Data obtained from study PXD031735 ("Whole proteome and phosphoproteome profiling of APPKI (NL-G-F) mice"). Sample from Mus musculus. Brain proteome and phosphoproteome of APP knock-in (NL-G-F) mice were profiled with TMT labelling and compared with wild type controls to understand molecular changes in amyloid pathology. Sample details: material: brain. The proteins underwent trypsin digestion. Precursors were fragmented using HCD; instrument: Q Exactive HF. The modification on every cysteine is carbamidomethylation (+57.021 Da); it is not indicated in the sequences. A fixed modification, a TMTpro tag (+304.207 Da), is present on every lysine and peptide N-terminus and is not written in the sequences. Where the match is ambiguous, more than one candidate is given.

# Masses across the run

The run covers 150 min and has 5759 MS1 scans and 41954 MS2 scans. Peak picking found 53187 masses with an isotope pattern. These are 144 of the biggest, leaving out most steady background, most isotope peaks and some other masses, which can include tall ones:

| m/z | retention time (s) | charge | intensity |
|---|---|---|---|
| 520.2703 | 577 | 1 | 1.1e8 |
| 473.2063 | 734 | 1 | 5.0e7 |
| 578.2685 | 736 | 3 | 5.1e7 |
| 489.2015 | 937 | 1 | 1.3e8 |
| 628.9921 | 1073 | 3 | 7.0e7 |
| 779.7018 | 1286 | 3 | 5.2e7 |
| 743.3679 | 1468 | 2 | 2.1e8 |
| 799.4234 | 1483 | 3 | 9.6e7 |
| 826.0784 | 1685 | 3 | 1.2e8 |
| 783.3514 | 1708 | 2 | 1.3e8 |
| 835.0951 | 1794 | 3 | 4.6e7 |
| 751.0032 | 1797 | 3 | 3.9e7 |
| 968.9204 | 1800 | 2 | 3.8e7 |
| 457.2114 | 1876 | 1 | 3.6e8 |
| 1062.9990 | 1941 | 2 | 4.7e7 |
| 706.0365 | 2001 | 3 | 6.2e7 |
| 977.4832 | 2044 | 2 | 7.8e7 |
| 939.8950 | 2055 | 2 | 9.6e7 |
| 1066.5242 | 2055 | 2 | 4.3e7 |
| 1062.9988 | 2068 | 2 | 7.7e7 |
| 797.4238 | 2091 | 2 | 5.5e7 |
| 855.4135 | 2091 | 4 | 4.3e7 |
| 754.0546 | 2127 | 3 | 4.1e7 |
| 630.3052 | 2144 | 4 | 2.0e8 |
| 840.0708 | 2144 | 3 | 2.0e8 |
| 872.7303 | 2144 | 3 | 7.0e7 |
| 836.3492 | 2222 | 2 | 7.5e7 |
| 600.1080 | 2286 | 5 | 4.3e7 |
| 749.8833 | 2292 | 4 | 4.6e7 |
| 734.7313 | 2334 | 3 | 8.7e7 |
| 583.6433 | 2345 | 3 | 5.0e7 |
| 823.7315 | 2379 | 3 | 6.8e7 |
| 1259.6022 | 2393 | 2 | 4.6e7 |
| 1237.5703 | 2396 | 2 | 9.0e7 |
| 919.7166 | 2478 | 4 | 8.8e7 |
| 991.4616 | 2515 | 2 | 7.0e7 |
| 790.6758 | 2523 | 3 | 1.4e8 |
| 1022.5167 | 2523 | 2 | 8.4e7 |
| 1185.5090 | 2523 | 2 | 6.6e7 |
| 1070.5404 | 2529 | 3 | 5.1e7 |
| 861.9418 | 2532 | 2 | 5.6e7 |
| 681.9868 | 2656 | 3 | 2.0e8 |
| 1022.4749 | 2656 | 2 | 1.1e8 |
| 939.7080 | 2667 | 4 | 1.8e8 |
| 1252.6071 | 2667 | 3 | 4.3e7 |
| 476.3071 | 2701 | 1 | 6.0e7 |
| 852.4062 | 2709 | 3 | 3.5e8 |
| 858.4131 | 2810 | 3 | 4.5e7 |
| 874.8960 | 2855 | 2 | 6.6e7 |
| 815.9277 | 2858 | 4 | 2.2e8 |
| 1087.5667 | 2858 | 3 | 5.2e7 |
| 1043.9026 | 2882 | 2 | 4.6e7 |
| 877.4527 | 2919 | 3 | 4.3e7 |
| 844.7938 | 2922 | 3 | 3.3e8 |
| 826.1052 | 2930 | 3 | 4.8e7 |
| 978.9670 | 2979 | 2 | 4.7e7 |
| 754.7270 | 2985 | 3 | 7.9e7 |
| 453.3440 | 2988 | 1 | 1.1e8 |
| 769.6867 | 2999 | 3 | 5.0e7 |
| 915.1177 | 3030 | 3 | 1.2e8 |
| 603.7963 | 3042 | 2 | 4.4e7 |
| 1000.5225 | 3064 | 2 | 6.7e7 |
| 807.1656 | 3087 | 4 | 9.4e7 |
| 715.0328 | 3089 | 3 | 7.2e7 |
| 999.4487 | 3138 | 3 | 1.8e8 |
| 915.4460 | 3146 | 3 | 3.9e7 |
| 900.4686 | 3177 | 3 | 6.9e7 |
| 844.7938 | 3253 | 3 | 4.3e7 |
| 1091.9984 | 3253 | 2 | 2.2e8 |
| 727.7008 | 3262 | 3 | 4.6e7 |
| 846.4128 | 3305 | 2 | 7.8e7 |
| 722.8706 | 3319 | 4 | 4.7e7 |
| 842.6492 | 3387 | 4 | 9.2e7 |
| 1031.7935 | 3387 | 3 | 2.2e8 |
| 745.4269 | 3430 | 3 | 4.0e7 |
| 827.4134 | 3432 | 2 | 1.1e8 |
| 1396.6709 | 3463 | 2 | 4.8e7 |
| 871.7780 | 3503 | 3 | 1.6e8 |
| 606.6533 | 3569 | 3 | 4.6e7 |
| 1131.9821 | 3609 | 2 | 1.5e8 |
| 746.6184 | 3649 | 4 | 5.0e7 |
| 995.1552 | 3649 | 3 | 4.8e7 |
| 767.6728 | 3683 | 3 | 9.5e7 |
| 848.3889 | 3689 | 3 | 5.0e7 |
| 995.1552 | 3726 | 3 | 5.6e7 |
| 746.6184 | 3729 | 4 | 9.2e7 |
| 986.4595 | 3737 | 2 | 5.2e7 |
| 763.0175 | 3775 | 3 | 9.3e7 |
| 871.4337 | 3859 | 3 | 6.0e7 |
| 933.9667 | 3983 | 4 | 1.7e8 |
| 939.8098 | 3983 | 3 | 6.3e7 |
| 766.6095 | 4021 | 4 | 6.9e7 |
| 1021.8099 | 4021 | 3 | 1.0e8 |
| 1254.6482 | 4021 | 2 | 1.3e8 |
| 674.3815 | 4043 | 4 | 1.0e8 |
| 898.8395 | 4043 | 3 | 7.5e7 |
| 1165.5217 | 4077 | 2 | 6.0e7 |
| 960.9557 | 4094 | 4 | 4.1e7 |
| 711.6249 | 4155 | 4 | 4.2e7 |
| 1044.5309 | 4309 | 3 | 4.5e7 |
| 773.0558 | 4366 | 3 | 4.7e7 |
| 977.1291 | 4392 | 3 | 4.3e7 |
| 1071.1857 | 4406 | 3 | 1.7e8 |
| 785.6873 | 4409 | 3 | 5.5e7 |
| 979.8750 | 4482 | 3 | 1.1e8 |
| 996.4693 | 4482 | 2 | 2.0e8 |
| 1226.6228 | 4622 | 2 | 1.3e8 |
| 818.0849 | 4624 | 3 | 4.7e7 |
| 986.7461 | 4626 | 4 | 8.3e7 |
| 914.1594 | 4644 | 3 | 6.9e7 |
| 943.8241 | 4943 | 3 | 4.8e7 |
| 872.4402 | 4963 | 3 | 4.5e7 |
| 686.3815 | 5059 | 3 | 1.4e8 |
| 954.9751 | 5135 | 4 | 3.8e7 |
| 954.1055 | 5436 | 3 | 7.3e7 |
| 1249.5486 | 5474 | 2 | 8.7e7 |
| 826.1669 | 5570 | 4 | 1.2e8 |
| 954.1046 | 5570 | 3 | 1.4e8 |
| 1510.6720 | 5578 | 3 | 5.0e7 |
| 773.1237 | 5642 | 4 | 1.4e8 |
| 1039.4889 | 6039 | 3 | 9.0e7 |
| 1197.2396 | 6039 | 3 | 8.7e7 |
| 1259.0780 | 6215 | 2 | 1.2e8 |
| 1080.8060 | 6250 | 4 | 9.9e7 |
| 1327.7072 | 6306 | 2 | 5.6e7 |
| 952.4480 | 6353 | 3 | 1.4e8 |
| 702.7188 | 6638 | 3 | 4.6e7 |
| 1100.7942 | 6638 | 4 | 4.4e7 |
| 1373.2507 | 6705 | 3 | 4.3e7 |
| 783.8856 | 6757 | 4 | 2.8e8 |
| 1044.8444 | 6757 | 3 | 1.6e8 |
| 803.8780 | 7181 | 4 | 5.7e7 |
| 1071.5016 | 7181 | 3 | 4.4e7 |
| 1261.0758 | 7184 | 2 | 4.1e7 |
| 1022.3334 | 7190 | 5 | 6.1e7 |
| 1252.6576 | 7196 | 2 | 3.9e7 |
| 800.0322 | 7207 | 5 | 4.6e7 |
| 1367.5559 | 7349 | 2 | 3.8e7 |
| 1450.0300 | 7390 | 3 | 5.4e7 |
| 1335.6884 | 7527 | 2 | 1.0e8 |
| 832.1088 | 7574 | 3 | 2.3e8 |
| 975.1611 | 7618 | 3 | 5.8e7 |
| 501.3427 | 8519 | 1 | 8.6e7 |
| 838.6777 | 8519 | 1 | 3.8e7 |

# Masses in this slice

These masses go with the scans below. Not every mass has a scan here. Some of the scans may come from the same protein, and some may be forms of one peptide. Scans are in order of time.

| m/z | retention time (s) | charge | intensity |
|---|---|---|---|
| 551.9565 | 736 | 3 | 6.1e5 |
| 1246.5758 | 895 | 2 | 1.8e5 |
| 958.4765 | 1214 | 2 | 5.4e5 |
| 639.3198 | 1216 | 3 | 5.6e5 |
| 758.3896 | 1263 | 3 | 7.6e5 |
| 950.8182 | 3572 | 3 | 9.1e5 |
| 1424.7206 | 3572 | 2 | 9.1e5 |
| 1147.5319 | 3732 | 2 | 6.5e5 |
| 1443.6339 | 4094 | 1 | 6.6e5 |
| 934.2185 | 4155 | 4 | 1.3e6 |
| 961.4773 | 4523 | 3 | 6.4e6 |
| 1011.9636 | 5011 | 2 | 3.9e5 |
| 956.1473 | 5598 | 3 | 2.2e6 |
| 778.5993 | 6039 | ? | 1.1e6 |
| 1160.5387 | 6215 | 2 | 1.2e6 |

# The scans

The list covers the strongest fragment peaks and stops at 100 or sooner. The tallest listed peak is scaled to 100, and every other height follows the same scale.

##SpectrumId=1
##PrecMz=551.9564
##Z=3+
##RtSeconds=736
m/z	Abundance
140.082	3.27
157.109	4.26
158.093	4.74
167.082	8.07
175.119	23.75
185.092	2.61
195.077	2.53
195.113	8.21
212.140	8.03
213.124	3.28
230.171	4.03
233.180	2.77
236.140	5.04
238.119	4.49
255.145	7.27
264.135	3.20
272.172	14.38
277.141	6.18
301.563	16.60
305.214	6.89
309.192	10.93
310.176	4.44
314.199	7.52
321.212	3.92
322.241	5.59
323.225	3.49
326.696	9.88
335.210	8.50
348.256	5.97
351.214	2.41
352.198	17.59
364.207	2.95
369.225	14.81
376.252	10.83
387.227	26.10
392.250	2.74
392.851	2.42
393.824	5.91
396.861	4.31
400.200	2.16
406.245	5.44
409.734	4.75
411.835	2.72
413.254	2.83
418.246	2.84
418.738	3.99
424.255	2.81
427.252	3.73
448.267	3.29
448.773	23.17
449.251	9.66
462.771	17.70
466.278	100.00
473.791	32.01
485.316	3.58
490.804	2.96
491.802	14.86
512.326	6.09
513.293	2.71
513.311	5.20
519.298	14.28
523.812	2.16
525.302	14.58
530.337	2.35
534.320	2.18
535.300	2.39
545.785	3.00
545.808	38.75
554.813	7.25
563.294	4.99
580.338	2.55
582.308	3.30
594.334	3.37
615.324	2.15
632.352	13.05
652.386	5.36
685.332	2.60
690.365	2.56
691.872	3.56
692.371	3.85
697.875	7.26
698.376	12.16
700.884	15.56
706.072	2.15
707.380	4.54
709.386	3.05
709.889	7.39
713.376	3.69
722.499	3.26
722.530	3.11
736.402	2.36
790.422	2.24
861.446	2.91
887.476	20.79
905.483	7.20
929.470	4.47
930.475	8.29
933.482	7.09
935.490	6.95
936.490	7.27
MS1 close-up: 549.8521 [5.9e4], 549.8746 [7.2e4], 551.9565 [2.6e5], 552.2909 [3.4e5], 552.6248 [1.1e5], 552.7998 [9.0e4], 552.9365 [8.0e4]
Peptide call: AHRPSAPS[Phospho]PPPR 99%
Source protein: LysM and putative peptidoglycan-binding domain-containing protein 2 (Lysmd2, Q9D7V2)
Peak annotations:
y4: 466.28
b8-98^2: 545.81
y1: 175.12
y9-98: 887.48
b6^2: 462.77
y3-17: 352.20
y3: 369.23
y2: 272.17
prec-98^3: 519.30
y6-98: 632.35
b1: 376.25
b3-17^2: 326.70
y4-17: 449.25
b3^2: 335.21
int. PP: 195.11
int. PS-18: 167.08
y2-17: 255.15
intact tag: 305.21
a1: 348.26
b3-17: 652.39
b2: 513.31
y1-17: 158.09
y1-18: 157.11
b5-17^2: 418.74
b5^2: 427.25
a2: 485.32
b9-98^2: 594.33
y4-18: 448.27
b5-18^2: 418.25
int. PS: 185.09
y3-18: 351.21
y5-98: 535.30
y8-98: 790.42

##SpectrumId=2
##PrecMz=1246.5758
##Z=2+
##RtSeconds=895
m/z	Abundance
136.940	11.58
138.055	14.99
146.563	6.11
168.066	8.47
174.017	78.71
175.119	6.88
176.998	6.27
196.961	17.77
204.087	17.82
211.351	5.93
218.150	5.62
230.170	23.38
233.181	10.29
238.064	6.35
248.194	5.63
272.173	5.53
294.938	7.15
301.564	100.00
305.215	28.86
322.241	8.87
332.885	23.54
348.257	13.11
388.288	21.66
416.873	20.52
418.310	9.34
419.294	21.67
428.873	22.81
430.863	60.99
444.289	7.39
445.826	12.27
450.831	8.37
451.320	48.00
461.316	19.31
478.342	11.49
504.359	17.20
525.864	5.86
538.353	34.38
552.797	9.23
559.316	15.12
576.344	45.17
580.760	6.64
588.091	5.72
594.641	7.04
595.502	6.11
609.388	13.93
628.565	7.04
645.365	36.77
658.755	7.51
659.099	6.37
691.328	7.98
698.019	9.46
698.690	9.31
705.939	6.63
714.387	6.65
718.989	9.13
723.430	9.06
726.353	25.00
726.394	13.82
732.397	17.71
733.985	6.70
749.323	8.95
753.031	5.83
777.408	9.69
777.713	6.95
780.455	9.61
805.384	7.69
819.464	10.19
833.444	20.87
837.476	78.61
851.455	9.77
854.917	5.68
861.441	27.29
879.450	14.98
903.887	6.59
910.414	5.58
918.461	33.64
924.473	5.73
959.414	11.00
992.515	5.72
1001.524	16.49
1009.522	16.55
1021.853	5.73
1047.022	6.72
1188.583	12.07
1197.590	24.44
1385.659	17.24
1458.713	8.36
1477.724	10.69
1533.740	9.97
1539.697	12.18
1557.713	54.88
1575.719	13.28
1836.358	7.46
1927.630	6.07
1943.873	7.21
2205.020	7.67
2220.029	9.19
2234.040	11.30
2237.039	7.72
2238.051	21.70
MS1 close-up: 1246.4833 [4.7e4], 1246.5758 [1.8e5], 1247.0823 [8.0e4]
Peptide call: RDS[Phospho]SEGPPGSEGDGGGQSK 45% or RDSSEGPPGS[Phospho]EGDGGGQSK 30% or RDSS[Phospho]EGPPGSEGDGGGQSK 25%
Source protein: SNF-related serine/threonine-protein kinase (Snrk, Q8VDU5)
Peak annotations, taking the likeliest candidate:
y6: 837.48
b13-98: 1557.71
y1: 451.32
b2: 576.34
b3-98: 645.37
y2: 538.35
b6-98: 918.46
intact tag: 305.22
b5-98: 861.44
prec-98^2: 1197.59
b1: 461.32
b4-98: 732.40
b11-98: 1385.66
y8: 1009.52
b2-17: 559.32
b5: 959.41
y6-18: 819.46
y14: 1533.74
y5: 780.46
y4: 723.43
y13-18: 1458.71
b18-98: 1943.87

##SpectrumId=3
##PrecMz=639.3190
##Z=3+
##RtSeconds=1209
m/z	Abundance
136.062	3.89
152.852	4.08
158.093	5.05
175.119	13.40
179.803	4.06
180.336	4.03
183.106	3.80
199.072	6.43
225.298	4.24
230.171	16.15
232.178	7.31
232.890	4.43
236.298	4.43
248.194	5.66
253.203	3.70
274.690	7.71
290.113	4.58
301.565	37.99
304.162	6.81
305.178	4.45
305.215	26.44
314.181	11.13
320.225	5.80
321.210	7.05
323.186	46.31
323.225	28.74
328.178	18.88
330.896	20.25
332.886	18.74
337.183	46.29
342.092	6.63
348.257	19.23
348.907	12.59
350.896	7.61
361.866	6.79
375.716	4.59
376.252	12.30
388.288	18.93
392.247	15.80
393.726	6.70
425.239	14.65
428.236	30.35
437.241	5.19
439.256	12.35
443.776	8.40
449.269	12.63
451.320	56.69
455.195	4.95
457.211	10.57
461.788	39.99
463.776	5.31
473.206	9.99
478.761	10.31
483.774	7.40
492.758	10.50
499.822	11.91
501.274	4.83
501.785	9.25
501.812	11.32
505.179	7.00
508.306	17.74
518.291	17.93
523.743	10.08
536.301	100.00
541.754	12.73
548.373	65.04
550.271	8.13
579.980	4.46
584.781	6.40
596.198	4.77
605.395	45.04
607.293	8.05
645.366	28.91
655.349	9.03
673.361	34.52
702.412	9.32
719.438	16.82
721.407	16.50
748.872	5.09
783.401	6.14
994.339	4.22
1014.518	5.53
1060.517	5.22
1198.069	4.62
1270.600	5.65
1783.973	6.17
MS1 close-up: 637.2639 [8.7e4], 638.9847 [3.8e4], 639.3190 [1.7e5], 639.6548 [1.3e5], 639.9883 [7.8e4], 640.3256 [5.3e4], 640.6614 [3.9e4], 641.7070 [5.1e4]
Peptide call: SGSHLS[Phospho]EDNGPK 99%
Source protein: Isoform 2 of Disks large-associated protein 4 (Dlgap4, B1AZP2-2)
Peak annotations:
b3: 536.30
y2: 548.37
y1: 451.32
b4^2: 337.18
y3: 605.40
b4: 673.36
b6-98^2: 428.24
a4: 645.37
intact tag: 305.22
b4-18^2: 328.18
b3-18: 518.29
a3: 508.31
y4: 719.44
b1: 392.25
b2: 449.27
b7-98^2: 492.76
y4-17: 702.41
b4-18: 655.35
b8-98^2: 550.27
b9-98^2: 607.29
y2^2: 274.69
int. SHLS[Phospho]: 505.18
b5^2: 393.73
b10-98: 1270.60

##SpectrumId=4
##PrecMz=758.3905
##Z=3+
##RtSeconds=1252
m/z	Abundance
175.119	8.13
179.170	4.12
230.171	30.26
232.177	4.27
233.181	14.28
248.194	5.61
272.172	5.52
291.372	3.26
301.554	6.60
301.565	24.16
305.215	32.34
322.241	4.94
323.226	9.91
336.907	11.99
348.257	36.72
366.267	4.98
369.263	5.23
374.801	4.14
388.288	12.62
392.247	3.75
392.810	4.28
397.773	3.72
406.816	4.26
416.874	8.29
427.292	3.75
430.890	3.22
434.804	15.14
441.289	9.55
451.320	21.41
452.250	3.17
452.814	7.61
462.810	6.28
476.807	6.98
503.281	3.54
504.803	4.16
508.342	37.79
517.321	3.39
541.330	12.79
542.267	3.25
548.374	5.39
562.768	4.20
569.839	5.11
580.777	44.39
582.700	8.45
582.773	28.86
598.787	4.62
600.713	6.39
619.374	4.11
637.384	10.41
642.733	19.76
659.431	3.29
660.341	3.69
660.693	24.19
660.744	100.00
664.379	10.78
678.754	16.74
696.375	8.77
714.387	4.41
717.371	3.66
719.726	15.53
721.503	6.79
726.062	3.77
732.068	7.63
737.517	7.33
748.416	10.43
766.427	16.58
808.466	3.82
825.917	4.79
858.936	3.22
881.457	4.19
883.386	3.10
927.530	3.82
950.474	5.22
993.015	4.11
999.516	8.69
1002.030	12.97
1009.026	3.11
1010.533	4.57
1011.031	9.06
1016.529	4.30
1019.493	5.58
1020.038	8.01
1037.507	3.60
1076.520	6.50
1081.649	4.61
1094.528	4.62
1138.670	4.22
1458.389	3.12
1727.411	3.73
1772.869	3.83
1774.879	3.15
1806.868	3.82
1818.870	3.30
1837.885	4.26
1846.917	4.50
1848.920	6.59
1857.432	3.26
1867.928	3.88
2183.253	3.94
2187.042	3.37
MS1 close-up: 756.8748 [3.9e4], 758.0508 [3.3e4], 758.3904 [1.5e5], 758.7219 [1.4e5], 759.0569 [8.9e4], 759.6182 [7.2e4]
Peptide call: KGSAEGSS[Phospho]DEEGK 80% or KGSAEGS[Phospho]SDEEGK 15%
Source protein: Hepatoma-derived growth factor (Hdgf, P51859)
Peak annotations, taking the likeliest candidate:
y2: 508.34
intact tag: 305.22
y1: 451.32
y4: 766.43
b5^2: 541.33
y4-18: 748.42
y3: 637.38
b3^2: 441.29
b1: 737.52
b4^2: 476.81
b1^2: 369.26
y6-98: 950.47
b6^2: 569.84
y8-98: 1094.53
b5: 1081.65
b6: 1138.67
y5: 881.46
y3-18: 619.37
b2^2: 397.77
y7-98: 1037.51

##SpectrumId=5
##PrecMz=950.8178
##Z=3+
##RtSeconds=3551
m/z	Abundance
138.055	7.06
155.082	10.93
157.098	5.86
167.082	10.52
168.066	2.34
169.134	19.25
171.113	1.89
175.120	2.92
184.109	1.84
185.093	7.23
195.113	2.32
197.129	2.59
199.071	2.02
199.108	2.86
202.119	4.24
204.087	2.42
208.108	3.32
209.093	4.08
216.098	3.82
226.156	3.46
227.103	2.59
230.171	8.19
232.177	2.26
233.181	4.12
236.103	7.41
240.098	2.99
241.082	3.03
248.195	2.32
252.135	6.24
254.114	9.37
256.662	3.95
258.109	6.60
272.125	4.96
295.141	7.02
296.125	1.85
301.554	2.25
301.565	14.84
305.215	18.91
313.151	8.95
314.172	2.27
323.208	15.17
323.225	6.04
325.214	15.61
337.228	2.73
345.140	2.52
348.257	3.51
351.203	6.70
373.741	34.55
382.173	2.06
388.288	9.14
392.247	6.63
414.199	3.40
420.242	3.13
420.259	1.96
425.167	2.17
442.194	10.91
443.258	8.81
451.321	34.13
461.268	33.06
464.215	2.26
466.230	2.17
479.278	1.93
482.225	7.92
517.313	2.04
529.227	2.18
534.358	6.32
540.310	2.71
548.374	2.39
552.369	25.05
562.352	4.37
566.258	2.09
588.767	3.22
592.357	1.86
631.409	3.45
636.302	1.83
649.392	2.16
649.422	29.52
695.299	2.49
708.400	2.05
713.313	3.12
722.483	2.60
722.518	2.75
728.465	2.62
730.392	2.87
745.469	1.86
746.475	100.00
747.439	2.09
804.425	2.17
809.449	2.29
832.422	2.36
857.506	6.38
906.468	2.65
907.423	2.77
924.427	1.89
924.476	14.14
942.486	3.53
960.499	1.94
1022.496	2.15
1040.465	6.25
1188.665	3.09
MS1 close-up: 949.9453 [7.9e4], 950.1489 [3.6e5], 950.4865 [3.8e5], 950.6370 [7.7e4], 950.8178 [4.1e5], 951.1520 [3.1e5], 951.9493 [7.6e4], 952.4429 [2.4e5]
Peptide call: SSPPATDPGPVPSS[Phospho]PSQEPPTK picked at isotope +2 40% or SS[Phospho]PPATDPGPVPSSPSQEPPTK picked at isotope +2 15% or SSPPAT[Phospho]DPGPVPSSPSQEPPTK picked at isotope +2 15% or SSPPATDPGPVPSSPS[Phospho]QEPPTK picked at isotope +2 10%
Source protein: UBX domain-containing protein 1 (Ubxn1, Q922Y1), if the peptide is right
Peak annotations, taking the likeliest candidate:
y4: 746.48
y4^2: 373.74
y1: 451.32
b2-18: 461.27
y3: 649.42
y2: 552.37
int. PV-28: 169.13
intact tag: 305.22
y3^2: 325.21
int. PG: 155.08
int. PSQE: 442.19
int. SP-18: 167.08
int. PSQ: 313.15
int. PPATD: 482.23
int. SP: 185.09
int. PSQ-18: 295.14
int. PGPV: 351.20
b1: 392.25
int. QE: 258.11
y5-18: 857.51
y2-18: 534.36
int. PGP: 252.14
int. SP-28: 157.10
int. EP-18: 209.09
int. SQ: 216.10
b7-18: 942.49
y3-18: 631.41
int. QE-18: 240.10
int. PT: 199.11
y4-18: 728.47
int. PV: 197.13
int. EP: 227.10
int. SQE: 345.14
int. PP: 195.11
b7: 960.50
b2: 479.28
int. PT-28: 171.11
int. PSQEPP: 636.30

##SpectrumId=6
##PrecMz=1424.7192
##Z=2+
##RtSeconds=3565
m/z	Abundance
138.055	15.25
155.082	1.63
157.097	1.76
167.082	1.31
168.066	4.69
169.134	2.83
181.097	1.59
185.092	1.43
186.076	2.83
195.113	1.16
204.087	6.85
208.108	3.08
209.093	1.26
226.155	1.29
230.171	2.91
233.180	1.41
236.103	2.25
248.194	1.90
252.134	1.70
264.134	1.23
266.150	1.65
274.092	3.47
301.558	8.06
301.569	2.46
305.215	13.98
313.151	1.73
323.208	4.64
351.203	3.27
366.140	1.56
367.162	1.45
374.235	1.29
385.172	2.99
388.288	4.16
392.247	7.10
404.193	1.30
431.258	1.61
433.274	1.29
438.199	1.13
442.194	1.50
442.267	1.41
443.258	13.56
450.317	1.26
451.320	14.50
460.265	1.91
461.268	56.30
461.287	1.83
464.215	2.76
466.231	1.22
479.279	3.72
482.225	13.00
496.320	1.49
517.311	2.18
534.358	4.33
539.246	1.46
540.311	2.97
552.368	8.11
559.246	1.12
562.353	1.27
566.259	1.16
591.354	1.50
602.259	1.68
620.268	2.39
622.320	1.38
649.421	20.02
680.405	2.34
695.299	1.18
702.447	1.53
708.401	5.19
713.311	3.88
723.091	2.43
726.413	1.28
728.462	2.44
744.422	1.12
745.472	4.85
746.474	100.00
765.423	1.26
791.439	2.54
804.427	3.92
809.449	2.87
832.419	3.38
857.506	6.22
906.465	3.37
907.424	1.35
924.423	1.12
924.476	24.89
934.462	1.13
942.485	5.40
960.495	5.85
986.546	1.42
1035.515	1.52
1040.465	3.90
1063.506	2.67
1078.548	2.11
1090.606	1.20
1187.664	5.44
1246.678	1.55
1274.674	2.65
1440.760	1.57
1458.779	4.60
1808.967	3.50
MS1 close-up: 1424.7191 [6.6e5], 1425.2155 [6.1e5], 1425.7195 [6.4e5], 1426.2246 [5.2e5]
Peptide call: SS[Phospho]PPATDPGPVPSSPSQEPPTK 50% or SSPPAT[Phospho]DPGPVPSSPSQEPPTK 45%
Source protein: UBX domain-containing protein 1 (Ubxn1, Q922Y1)
Peak annotations, taking the likeliest candidate:
y4: 746.47
b2-98: 461.27
y3: 649.42
y1: 451.32
intact tag: 305.22
int. PPATD: 482.23
y2: 552.37
b1: 392.25
y5-18: 857.51
y8: 1187.66
b7-98: 942.49
y11: 1458.78
y2-18: 534.36
b7: 1040.47
y15: 1808.97
int. PGPV: 351.20
int. PATD: 385.17
y4-18: 728.46
int. PS-28: 157.10
int. PSQ: 313.15
int. PGP: 252.13
int. PPA: 266.15
int. PG: 155.08
y11-18: 1440.76
int. PSQE: 442.19
int. PSQEP: 539.25
int. DPGP: 367.16
int. PS: 185.09
y6-17: 986.55
b6-18: 907.42
int. PS-18: 167.08
b5-98: 726.41
y7: 1090.61
int. PP: 195.11
b2: 559.25

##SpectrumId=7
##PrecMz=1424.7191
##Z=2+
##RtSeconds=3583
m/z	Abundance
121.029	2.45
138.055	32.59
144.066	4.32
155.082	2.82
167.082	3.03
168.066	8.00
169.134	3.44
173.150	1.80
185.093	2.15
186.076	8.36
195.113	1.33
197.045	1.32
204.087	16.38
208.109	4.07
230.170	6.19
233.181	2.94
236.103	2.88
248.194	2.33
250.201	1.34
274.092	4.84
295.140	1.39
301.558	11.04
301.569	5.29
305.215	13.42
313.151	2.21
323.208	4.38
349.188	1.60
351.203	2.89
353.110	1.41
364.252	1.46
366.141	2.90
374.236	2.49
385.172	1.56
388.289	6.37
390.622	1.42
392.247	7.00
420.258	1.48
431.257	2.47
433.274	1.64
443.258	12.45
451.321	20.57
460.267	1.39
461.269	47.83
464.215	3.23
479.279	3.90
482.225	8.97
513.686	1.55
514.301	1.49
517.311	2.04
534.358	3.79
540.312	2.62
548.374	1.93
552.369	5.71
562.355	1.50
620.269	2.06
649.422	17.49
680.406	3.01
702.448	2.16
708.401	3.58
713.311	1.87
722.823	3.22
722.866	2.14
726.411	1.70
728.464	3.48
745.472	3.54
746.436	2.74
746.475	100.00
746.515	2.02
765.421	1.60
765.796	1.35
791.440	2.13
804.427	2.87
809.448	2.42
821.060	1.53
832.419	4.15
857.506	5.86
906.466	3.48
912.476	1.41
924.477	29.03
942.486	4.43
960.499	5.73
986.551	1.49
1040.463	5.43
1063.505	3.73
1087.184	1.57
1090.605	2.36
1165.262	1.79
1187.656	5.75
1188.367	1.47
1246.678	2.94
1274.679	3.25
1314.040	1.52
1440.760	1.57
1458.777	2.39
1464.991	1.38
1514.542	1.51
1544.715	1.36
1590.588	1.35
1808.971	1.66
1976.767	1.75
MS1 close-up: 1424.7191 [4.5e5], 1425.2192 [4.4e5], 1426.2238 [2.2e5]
Peptide call: SSPPAT[Phospho]DPGPVPSSPSQEPPTK 60% or SS[Phospho]PPATDPGPVPSSPSQEPPTK 35%
Source protein: UBX domain-containing protein 1 (Ubxn1, Q922Y1)
Peak annotations, taking the likeliest candidate:
y4: 746.48
b2-18: 461.27
y1: 451.32
y3: 649.42
intact tag: 305.22
b1: 392.25
y5-18: 857.51
y8: 1187.66
y2: 552.37
b7: 1040.46
b7-98: 942.49
b2: 479.28
y2-18: 534.36
y4-18: 728.46
int. SP-18: 167.08
int. PGPV: 351.20
int. PG: 155.08
y11: 1458.78
y7: 1090.61
int. PSQ: 313.15
int. SP: 185.09
b5-18: 726.41
y15: 1808.97
y11-18: 1440.76
y6-17: 986.55
a1: 364.25
int. PSQ-18: 295.14
int. PP: 195.11

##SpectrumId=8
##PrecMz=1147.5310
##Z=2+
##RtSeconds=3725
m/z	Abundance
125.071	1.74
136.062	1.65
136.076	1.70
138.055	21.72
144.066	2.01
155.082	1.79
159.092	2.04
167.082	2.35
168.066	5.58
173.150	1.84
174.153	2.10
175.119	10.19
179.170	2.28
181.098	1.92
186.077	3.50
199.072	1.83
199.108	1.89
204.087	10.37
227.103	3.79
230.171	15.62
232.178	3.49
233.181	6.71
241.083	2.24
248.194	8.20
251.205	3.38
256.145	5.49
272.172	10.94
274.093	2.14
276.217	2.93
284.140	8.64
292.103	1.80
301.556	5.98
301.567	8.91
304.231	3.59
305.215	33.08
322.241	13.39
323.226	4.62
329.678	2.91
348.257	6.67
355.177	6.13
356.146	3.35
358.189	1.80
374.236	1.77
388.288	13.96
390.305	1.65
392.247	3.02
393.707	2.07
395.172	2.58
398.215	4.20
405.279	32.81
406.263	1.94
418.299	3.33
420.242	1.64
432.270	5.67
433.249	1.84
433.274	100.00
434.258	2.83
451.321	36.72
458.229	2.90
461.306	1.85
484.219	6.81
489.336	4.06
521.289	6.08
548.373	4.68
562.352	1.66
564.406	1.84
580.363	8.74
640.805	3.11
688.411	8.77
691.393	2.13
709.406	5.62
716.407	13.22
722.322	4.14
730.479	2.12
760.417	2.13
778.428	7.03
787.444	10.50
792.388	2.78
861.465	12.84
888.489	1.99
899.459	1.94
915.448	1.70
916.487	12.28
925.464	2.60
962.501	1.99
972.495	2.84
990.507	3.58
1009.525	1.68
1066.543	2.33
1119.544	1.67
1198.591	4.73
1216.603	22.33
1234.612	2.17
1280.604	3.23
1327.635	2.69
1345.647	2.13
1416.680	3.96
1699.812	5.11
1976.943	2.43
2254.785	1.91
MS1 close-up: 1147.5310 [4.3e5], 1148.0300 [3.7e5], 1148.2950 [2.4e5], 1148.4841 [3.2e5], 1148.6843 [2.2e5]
Peptide call: QPWAEPEEM[Oxidation]S[Phospho]EEK 99%
Source protein: Vesicular glutamate transporter 1 (Slc17a7, Q3TXX4)
Peak annotations:
b1: 433.27
y1: 451.32
intact tag: 305.22
a1: 405.28
b3: 716.41
b5: 916.49
b4: 787.44
a3: 688.41
y2: 580.36
y4-98: 778.43
int. PWAE: 484.22
int. PWA: 355.18
y3: 709.41
int. EPE: 356.15
y8-98: 1280.60
y8-98^2: 640.81
y5-98: 925.46
y3-18: 691.39
imm W: 159.09
a5: 888.49
b5-17: 899.46
y2-18: 562.35

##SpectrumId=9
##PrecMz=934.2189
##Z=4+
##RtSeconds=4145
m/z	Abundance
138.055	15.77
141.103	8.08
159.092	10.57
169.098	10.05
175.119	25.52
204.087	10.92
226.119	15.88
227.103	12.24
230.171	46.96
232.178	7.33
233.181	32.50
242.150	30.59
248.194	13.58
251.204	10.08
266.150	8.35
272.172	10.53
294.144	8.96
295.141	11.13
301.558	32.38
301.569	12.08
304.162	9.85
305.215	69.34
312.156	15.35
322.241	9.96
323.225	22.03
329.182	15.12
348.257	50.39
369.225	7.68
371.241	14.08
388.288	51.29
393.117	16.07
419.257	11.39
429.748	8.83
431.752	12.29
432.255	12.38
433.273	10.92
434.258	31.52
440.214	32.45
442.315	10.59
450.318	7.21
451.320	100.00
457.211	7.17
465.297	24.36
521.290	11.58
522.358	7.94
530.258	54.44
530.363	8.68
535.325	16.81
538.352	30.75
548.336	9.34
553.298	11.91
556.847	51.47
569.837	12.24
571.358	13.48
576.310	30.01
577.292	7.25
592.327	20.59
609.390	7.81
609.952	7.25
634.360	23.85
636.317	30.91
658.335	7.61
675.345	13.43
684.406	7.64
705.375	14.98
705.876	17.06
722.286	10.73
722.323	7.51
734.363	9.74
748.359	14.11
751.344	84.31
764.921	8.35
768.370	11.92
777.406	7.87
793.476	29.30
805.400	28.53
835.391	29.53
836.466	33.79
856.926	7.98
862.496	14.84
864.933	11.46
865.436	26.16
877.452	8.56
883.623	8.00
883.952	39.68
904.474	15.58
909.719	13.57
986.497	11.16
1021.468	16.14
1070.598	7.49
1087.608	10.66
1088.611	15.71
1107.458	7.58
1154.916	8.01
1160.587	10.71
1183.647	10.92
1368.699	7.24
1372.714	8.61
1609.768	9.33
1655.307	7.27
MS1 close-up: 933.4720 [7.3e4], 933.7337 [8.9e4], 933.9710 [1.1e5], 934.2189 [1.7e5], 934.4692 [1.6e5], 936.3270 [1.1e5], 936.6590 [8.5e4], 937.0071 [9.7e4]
Peptide call: unassigned

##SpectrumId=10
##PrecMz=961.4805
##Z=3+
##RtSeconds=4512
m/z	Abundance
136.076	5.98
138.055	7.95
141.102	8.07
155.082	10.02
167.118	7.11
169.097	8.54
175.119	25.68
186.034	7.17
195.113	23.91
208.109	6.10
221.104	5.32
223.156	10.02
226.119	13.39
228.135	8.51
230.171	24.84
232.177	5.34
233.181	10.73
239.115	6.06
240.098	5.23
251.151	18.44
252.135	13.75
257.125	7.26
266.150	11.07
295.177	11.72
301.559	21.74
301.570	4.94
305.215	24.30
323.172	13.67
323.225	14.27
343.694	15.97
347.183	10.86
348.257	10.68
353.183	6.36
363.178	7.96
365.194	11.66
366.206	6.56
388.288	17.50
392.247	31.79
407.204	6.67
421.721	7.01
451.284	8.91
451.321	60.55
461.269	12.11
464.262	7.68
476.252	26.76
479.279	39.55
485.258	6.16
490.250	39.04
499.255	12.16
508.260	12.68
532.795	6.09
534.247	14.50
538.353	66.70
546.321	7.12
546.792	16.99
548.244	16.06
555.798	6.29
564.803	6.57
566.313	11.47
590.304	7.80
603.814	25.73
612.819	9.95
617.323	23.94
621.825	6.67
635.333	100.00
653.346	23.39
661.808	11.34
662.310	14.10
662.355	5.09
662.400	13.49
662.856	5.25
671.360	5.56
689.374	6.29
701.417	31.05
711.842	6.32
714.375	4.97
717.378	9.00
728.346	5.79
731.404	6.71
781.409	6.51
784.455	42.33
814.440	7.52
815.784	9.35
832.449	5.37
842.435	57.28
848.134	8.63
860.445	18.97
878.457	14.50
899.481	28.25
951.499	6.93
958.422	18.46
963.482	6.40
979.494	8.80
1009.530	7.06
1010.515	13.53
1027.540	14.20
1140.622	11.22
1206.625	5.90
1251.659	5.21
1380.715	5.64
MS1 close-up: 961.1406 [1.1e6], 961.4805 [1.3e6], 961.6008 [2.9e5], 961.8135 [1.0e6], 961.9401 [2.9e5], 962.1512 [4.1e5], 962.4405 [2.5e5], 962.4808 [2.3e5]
Peptide call: SSSS[Phospho]PQHLNVQQLQDM[Oxidation]YSK picked at isotope +1 90%
Source protein: Potassium voltage-gated channel subfamily B member 1 (Kcnb1, Q03717)
Peak annotations:
b4-98: 635.33
y2: 538.35
y1: 451.32
y4-64: 784.46
b2: 479.28
b1: 392.25
y3: 701.42
y5-64: 899.48
intact tag: 305.22
b6-98: 860.45
b6: 958.42
b7^2: 548.24
y6-64: 1027.54
b9^2 13C: 662.31
b7-98^2: 499.26
b2-18: 461.27
int. HLN: 365.19
b3: 566.31
b9^2: 661.81
y7-64: 1140.62
b9-98^2: 612.82
a2: 451.28
int. PQH: 363.18
int. PQHLN: 590.30
int. HLNV: 464.26
y5: 963.48
b8-98^2: 555.80
int. PQHLNV: 689.37
imm Y: 136.08
b10-98^2 13C: 662.86
b10-98^2: 662.36

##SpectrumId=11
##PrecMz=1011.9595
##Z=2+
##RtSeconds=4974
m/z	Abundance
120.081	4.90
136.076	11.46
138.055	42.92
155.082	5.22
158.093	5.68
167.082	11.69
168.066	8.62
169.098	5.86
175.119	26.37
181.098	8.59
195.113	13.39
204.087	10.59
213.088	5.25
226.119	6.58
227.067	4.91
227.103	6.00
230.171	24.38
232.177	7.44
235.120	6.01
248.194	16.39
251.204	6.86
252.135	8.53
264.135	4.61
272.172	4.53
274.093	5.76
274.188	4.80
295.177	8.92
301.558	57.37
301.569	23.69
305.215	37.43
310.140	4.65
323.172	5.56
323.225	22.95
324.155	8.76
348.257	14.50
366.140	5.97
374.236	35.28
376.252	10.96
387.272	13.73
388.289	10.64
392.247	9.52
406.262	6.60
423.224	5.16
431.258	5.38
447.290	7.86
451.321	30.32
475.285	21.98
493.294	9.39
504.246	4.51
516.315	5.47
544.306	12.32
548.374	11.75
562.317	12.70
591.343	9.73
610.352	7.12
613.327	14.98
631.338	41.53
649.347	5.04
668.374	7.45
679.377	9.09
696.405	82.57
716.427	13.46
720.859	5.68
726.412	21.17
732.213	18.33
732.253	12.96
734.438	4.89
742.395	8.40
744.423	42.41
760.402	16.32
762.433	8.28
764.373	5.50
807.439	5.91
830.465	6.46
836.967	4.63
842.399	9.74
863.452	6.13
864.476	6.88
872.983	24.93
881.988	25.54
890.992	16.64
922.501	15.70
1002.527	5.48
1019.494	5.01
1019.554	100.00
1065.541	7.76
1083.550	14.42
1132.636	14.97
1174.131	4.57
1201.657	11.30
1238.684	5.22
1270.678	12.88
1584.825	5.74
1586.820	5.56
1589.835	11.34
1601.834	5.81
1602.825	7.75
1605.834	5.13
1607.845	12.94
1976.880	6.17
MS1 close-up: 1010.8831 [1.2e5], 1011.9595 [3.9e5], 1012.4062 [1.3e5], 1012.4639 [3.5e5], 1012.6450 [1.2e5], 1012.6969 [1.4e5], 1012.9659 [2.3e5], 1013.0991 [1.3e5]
Peptide call: STS[Phospho]S[Phospho]LPPEPM[Oxidation]EIVR 85%
Source protein: Potassium voltage-gated channel subfamily B member 1 (Kcnb1, Q03717)
Peak annotations:
y9-64: 1019.55
y6-64: 696.41
intact tag: 305.22
y1: 175.12
b2-18: 475.29
y6: 760.40
y8-64: 922.50
y10-64: 1132.64
y9: 1083.55
y3: 387.27
b3-98: 562.32
b5-98: 842.40
b1: 392.25
b2: 493.29
y6-18: 742.40
y9-18: 1065.54
y1-17: 158.09
y4: 516.32
y2: 274.19

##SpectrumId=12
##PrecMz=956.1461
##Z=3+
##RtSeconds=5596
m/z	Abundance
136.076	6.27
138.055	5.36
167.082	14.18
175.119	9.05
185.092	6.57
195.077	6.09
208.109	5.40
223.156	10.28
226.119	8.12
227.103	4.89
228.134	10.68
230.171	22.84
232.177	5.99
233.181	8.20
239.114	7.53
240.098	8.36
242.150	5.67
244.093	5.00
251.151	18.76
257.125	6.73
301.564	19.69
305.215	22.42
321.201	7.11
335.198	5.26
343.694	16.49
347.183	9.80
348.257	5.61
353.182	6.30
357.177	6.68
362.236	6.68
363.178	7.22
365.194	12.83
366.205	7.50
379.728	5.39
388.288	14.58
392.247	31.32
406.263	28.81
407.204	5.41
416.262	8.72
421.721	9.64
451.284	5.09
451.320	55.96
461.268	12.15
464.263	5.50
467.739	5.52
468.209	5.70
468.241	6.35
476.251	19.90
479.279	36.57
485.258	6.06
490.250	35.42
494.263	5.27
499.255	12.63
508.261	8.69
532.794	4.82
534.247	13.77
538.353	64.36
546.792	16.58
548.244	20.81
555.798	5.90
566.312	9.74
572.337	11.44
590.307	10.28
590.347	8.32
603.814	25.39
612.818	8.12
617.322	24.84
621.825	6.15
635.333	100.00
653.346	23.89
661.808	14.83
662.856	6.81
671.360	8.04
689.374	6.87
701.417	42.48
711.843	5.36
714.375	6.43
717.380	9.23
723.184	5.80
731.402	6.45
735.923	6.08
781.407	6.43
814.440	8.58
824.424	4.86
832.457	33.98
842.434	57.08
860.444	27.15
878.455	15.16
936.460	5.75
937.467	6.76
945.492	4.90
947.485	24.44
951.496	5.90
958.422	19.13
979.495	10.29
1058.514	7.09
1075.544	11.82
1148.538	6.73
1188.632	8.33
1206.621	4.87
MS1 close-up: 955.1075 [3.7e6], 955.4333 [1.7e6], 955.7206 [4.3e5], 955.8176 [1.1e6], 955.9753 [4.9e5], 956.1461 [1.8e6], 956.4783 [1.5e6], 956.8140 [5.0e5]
Peptide call: SSSS[Phospho]PQHLNVQQLQDMYSK picked at isotope +1 98%
Source protein: Potassium voltage-gated channel subfamily B member 1 (Kcnb1, Q03717)
Peak annotations:
b4-98: 635.33
y2: 538.35
y1: 451.32
y3: 701.42
b2: 479.28
y4: 832.46
b1: 392.25
b6-98: 860.44
y5: 947.49
intact tag: 305.22
b7^2: 548.24
b6: 958.42
int. HL: 251.15
b9^2: 661.81
int. HLN: 365.19
b7-98^2: 499.26
b2-18: 461.27
y6: 1075.54
int. LN: 228.13
int. HL-28: 223.16
int. PQHLN: 590.31
b3: 566.31
y4-18: 814.44
y7: 1188.63
b9-98^2: 612.82
int. PQ: 226.12
int. PQH: 363.18
y6-17: 1058.51
int. PQHLNV: 689.37
int. QQ: 257.13
int. LQD: 357.18
imm Y: 136.08
b8-98^2: 555.80
int. QL: 242.15
int. HLNV: 464.26
a2: 451.28
int. QD: 244.09
y13-18^2: 945.49

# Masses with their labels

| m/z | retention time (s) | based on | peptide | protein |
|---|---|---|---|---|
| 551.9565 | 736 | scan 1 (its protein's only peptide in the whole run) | AHRPSAPS[Phospho]PPPR | Lysmd2 (rests on one peptide) |
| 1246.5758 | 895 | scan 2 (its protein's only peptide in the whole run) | RDS[Phospho]SEGPPGSEGDGGGQSK (site uncertain) | Snrk (rests on one peptide) |
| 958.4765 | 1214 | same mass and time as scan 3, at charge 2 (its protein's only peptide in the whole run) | SGSHLS[Phospho]EDNGPK | Dlgap4 (rests on one peptide) |
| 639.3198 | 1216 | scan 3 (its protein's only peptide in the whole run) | SGSHLS[Phospho]EDNGPK | Dlgap4 (rests on one peptide) |
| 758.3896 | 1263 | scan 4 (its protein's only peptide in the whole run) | KGSAEGSS[Phospho]DEEGK (site uncertain) | Hdgf (rests on one peptide) |
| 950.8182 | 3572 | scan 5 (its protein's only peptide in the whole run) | SSPPATDPGPVPSS[Phospho]PSQEPPTK picked at isotope +2 (only a guess) | Ubxn1, if the peptide is right (rests on one peptide) |
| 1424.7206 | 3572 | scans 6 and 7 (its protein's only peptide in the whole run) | SSPPAT[Phospho]DPGPVPSSPSQEPPTK (site uncertain) | Ubxn1 (rests on one peptide) |
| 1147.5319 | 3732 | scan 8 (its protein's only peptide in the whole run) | QPWAEPEEM[Oxidation]S[Phospho]EEK | Slc17a7 (rests on one peptide) |
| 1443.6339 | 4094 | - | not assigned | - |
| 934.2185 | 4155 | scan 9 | not assigned | - |
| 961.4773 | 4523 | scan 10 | SSSS[Phospho]PQHLNVQQLQDM[Oxidation]YSK picked at isotope +1 | Kcnb1 |
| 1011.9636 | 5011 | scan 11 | STS[Phospho]S[Phospho]LPPEPM[Oxidation]EIVR | Kcnb1 |
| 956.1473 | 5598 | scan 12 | SSSS[Phospho]PQHLNVQQLQDMYSK picked at isotope +1 | Kcnb1 |
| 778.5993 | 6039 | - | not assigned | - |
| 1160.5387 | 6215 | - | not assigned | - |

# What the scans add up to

- Scans 10, 11 and 12: 2 peptides of Potassium voltage-gated channel subfamily B member 1 (Kcnb1, Q03717). These scans cover residues 12-25 and 517-535 of its 857 residues.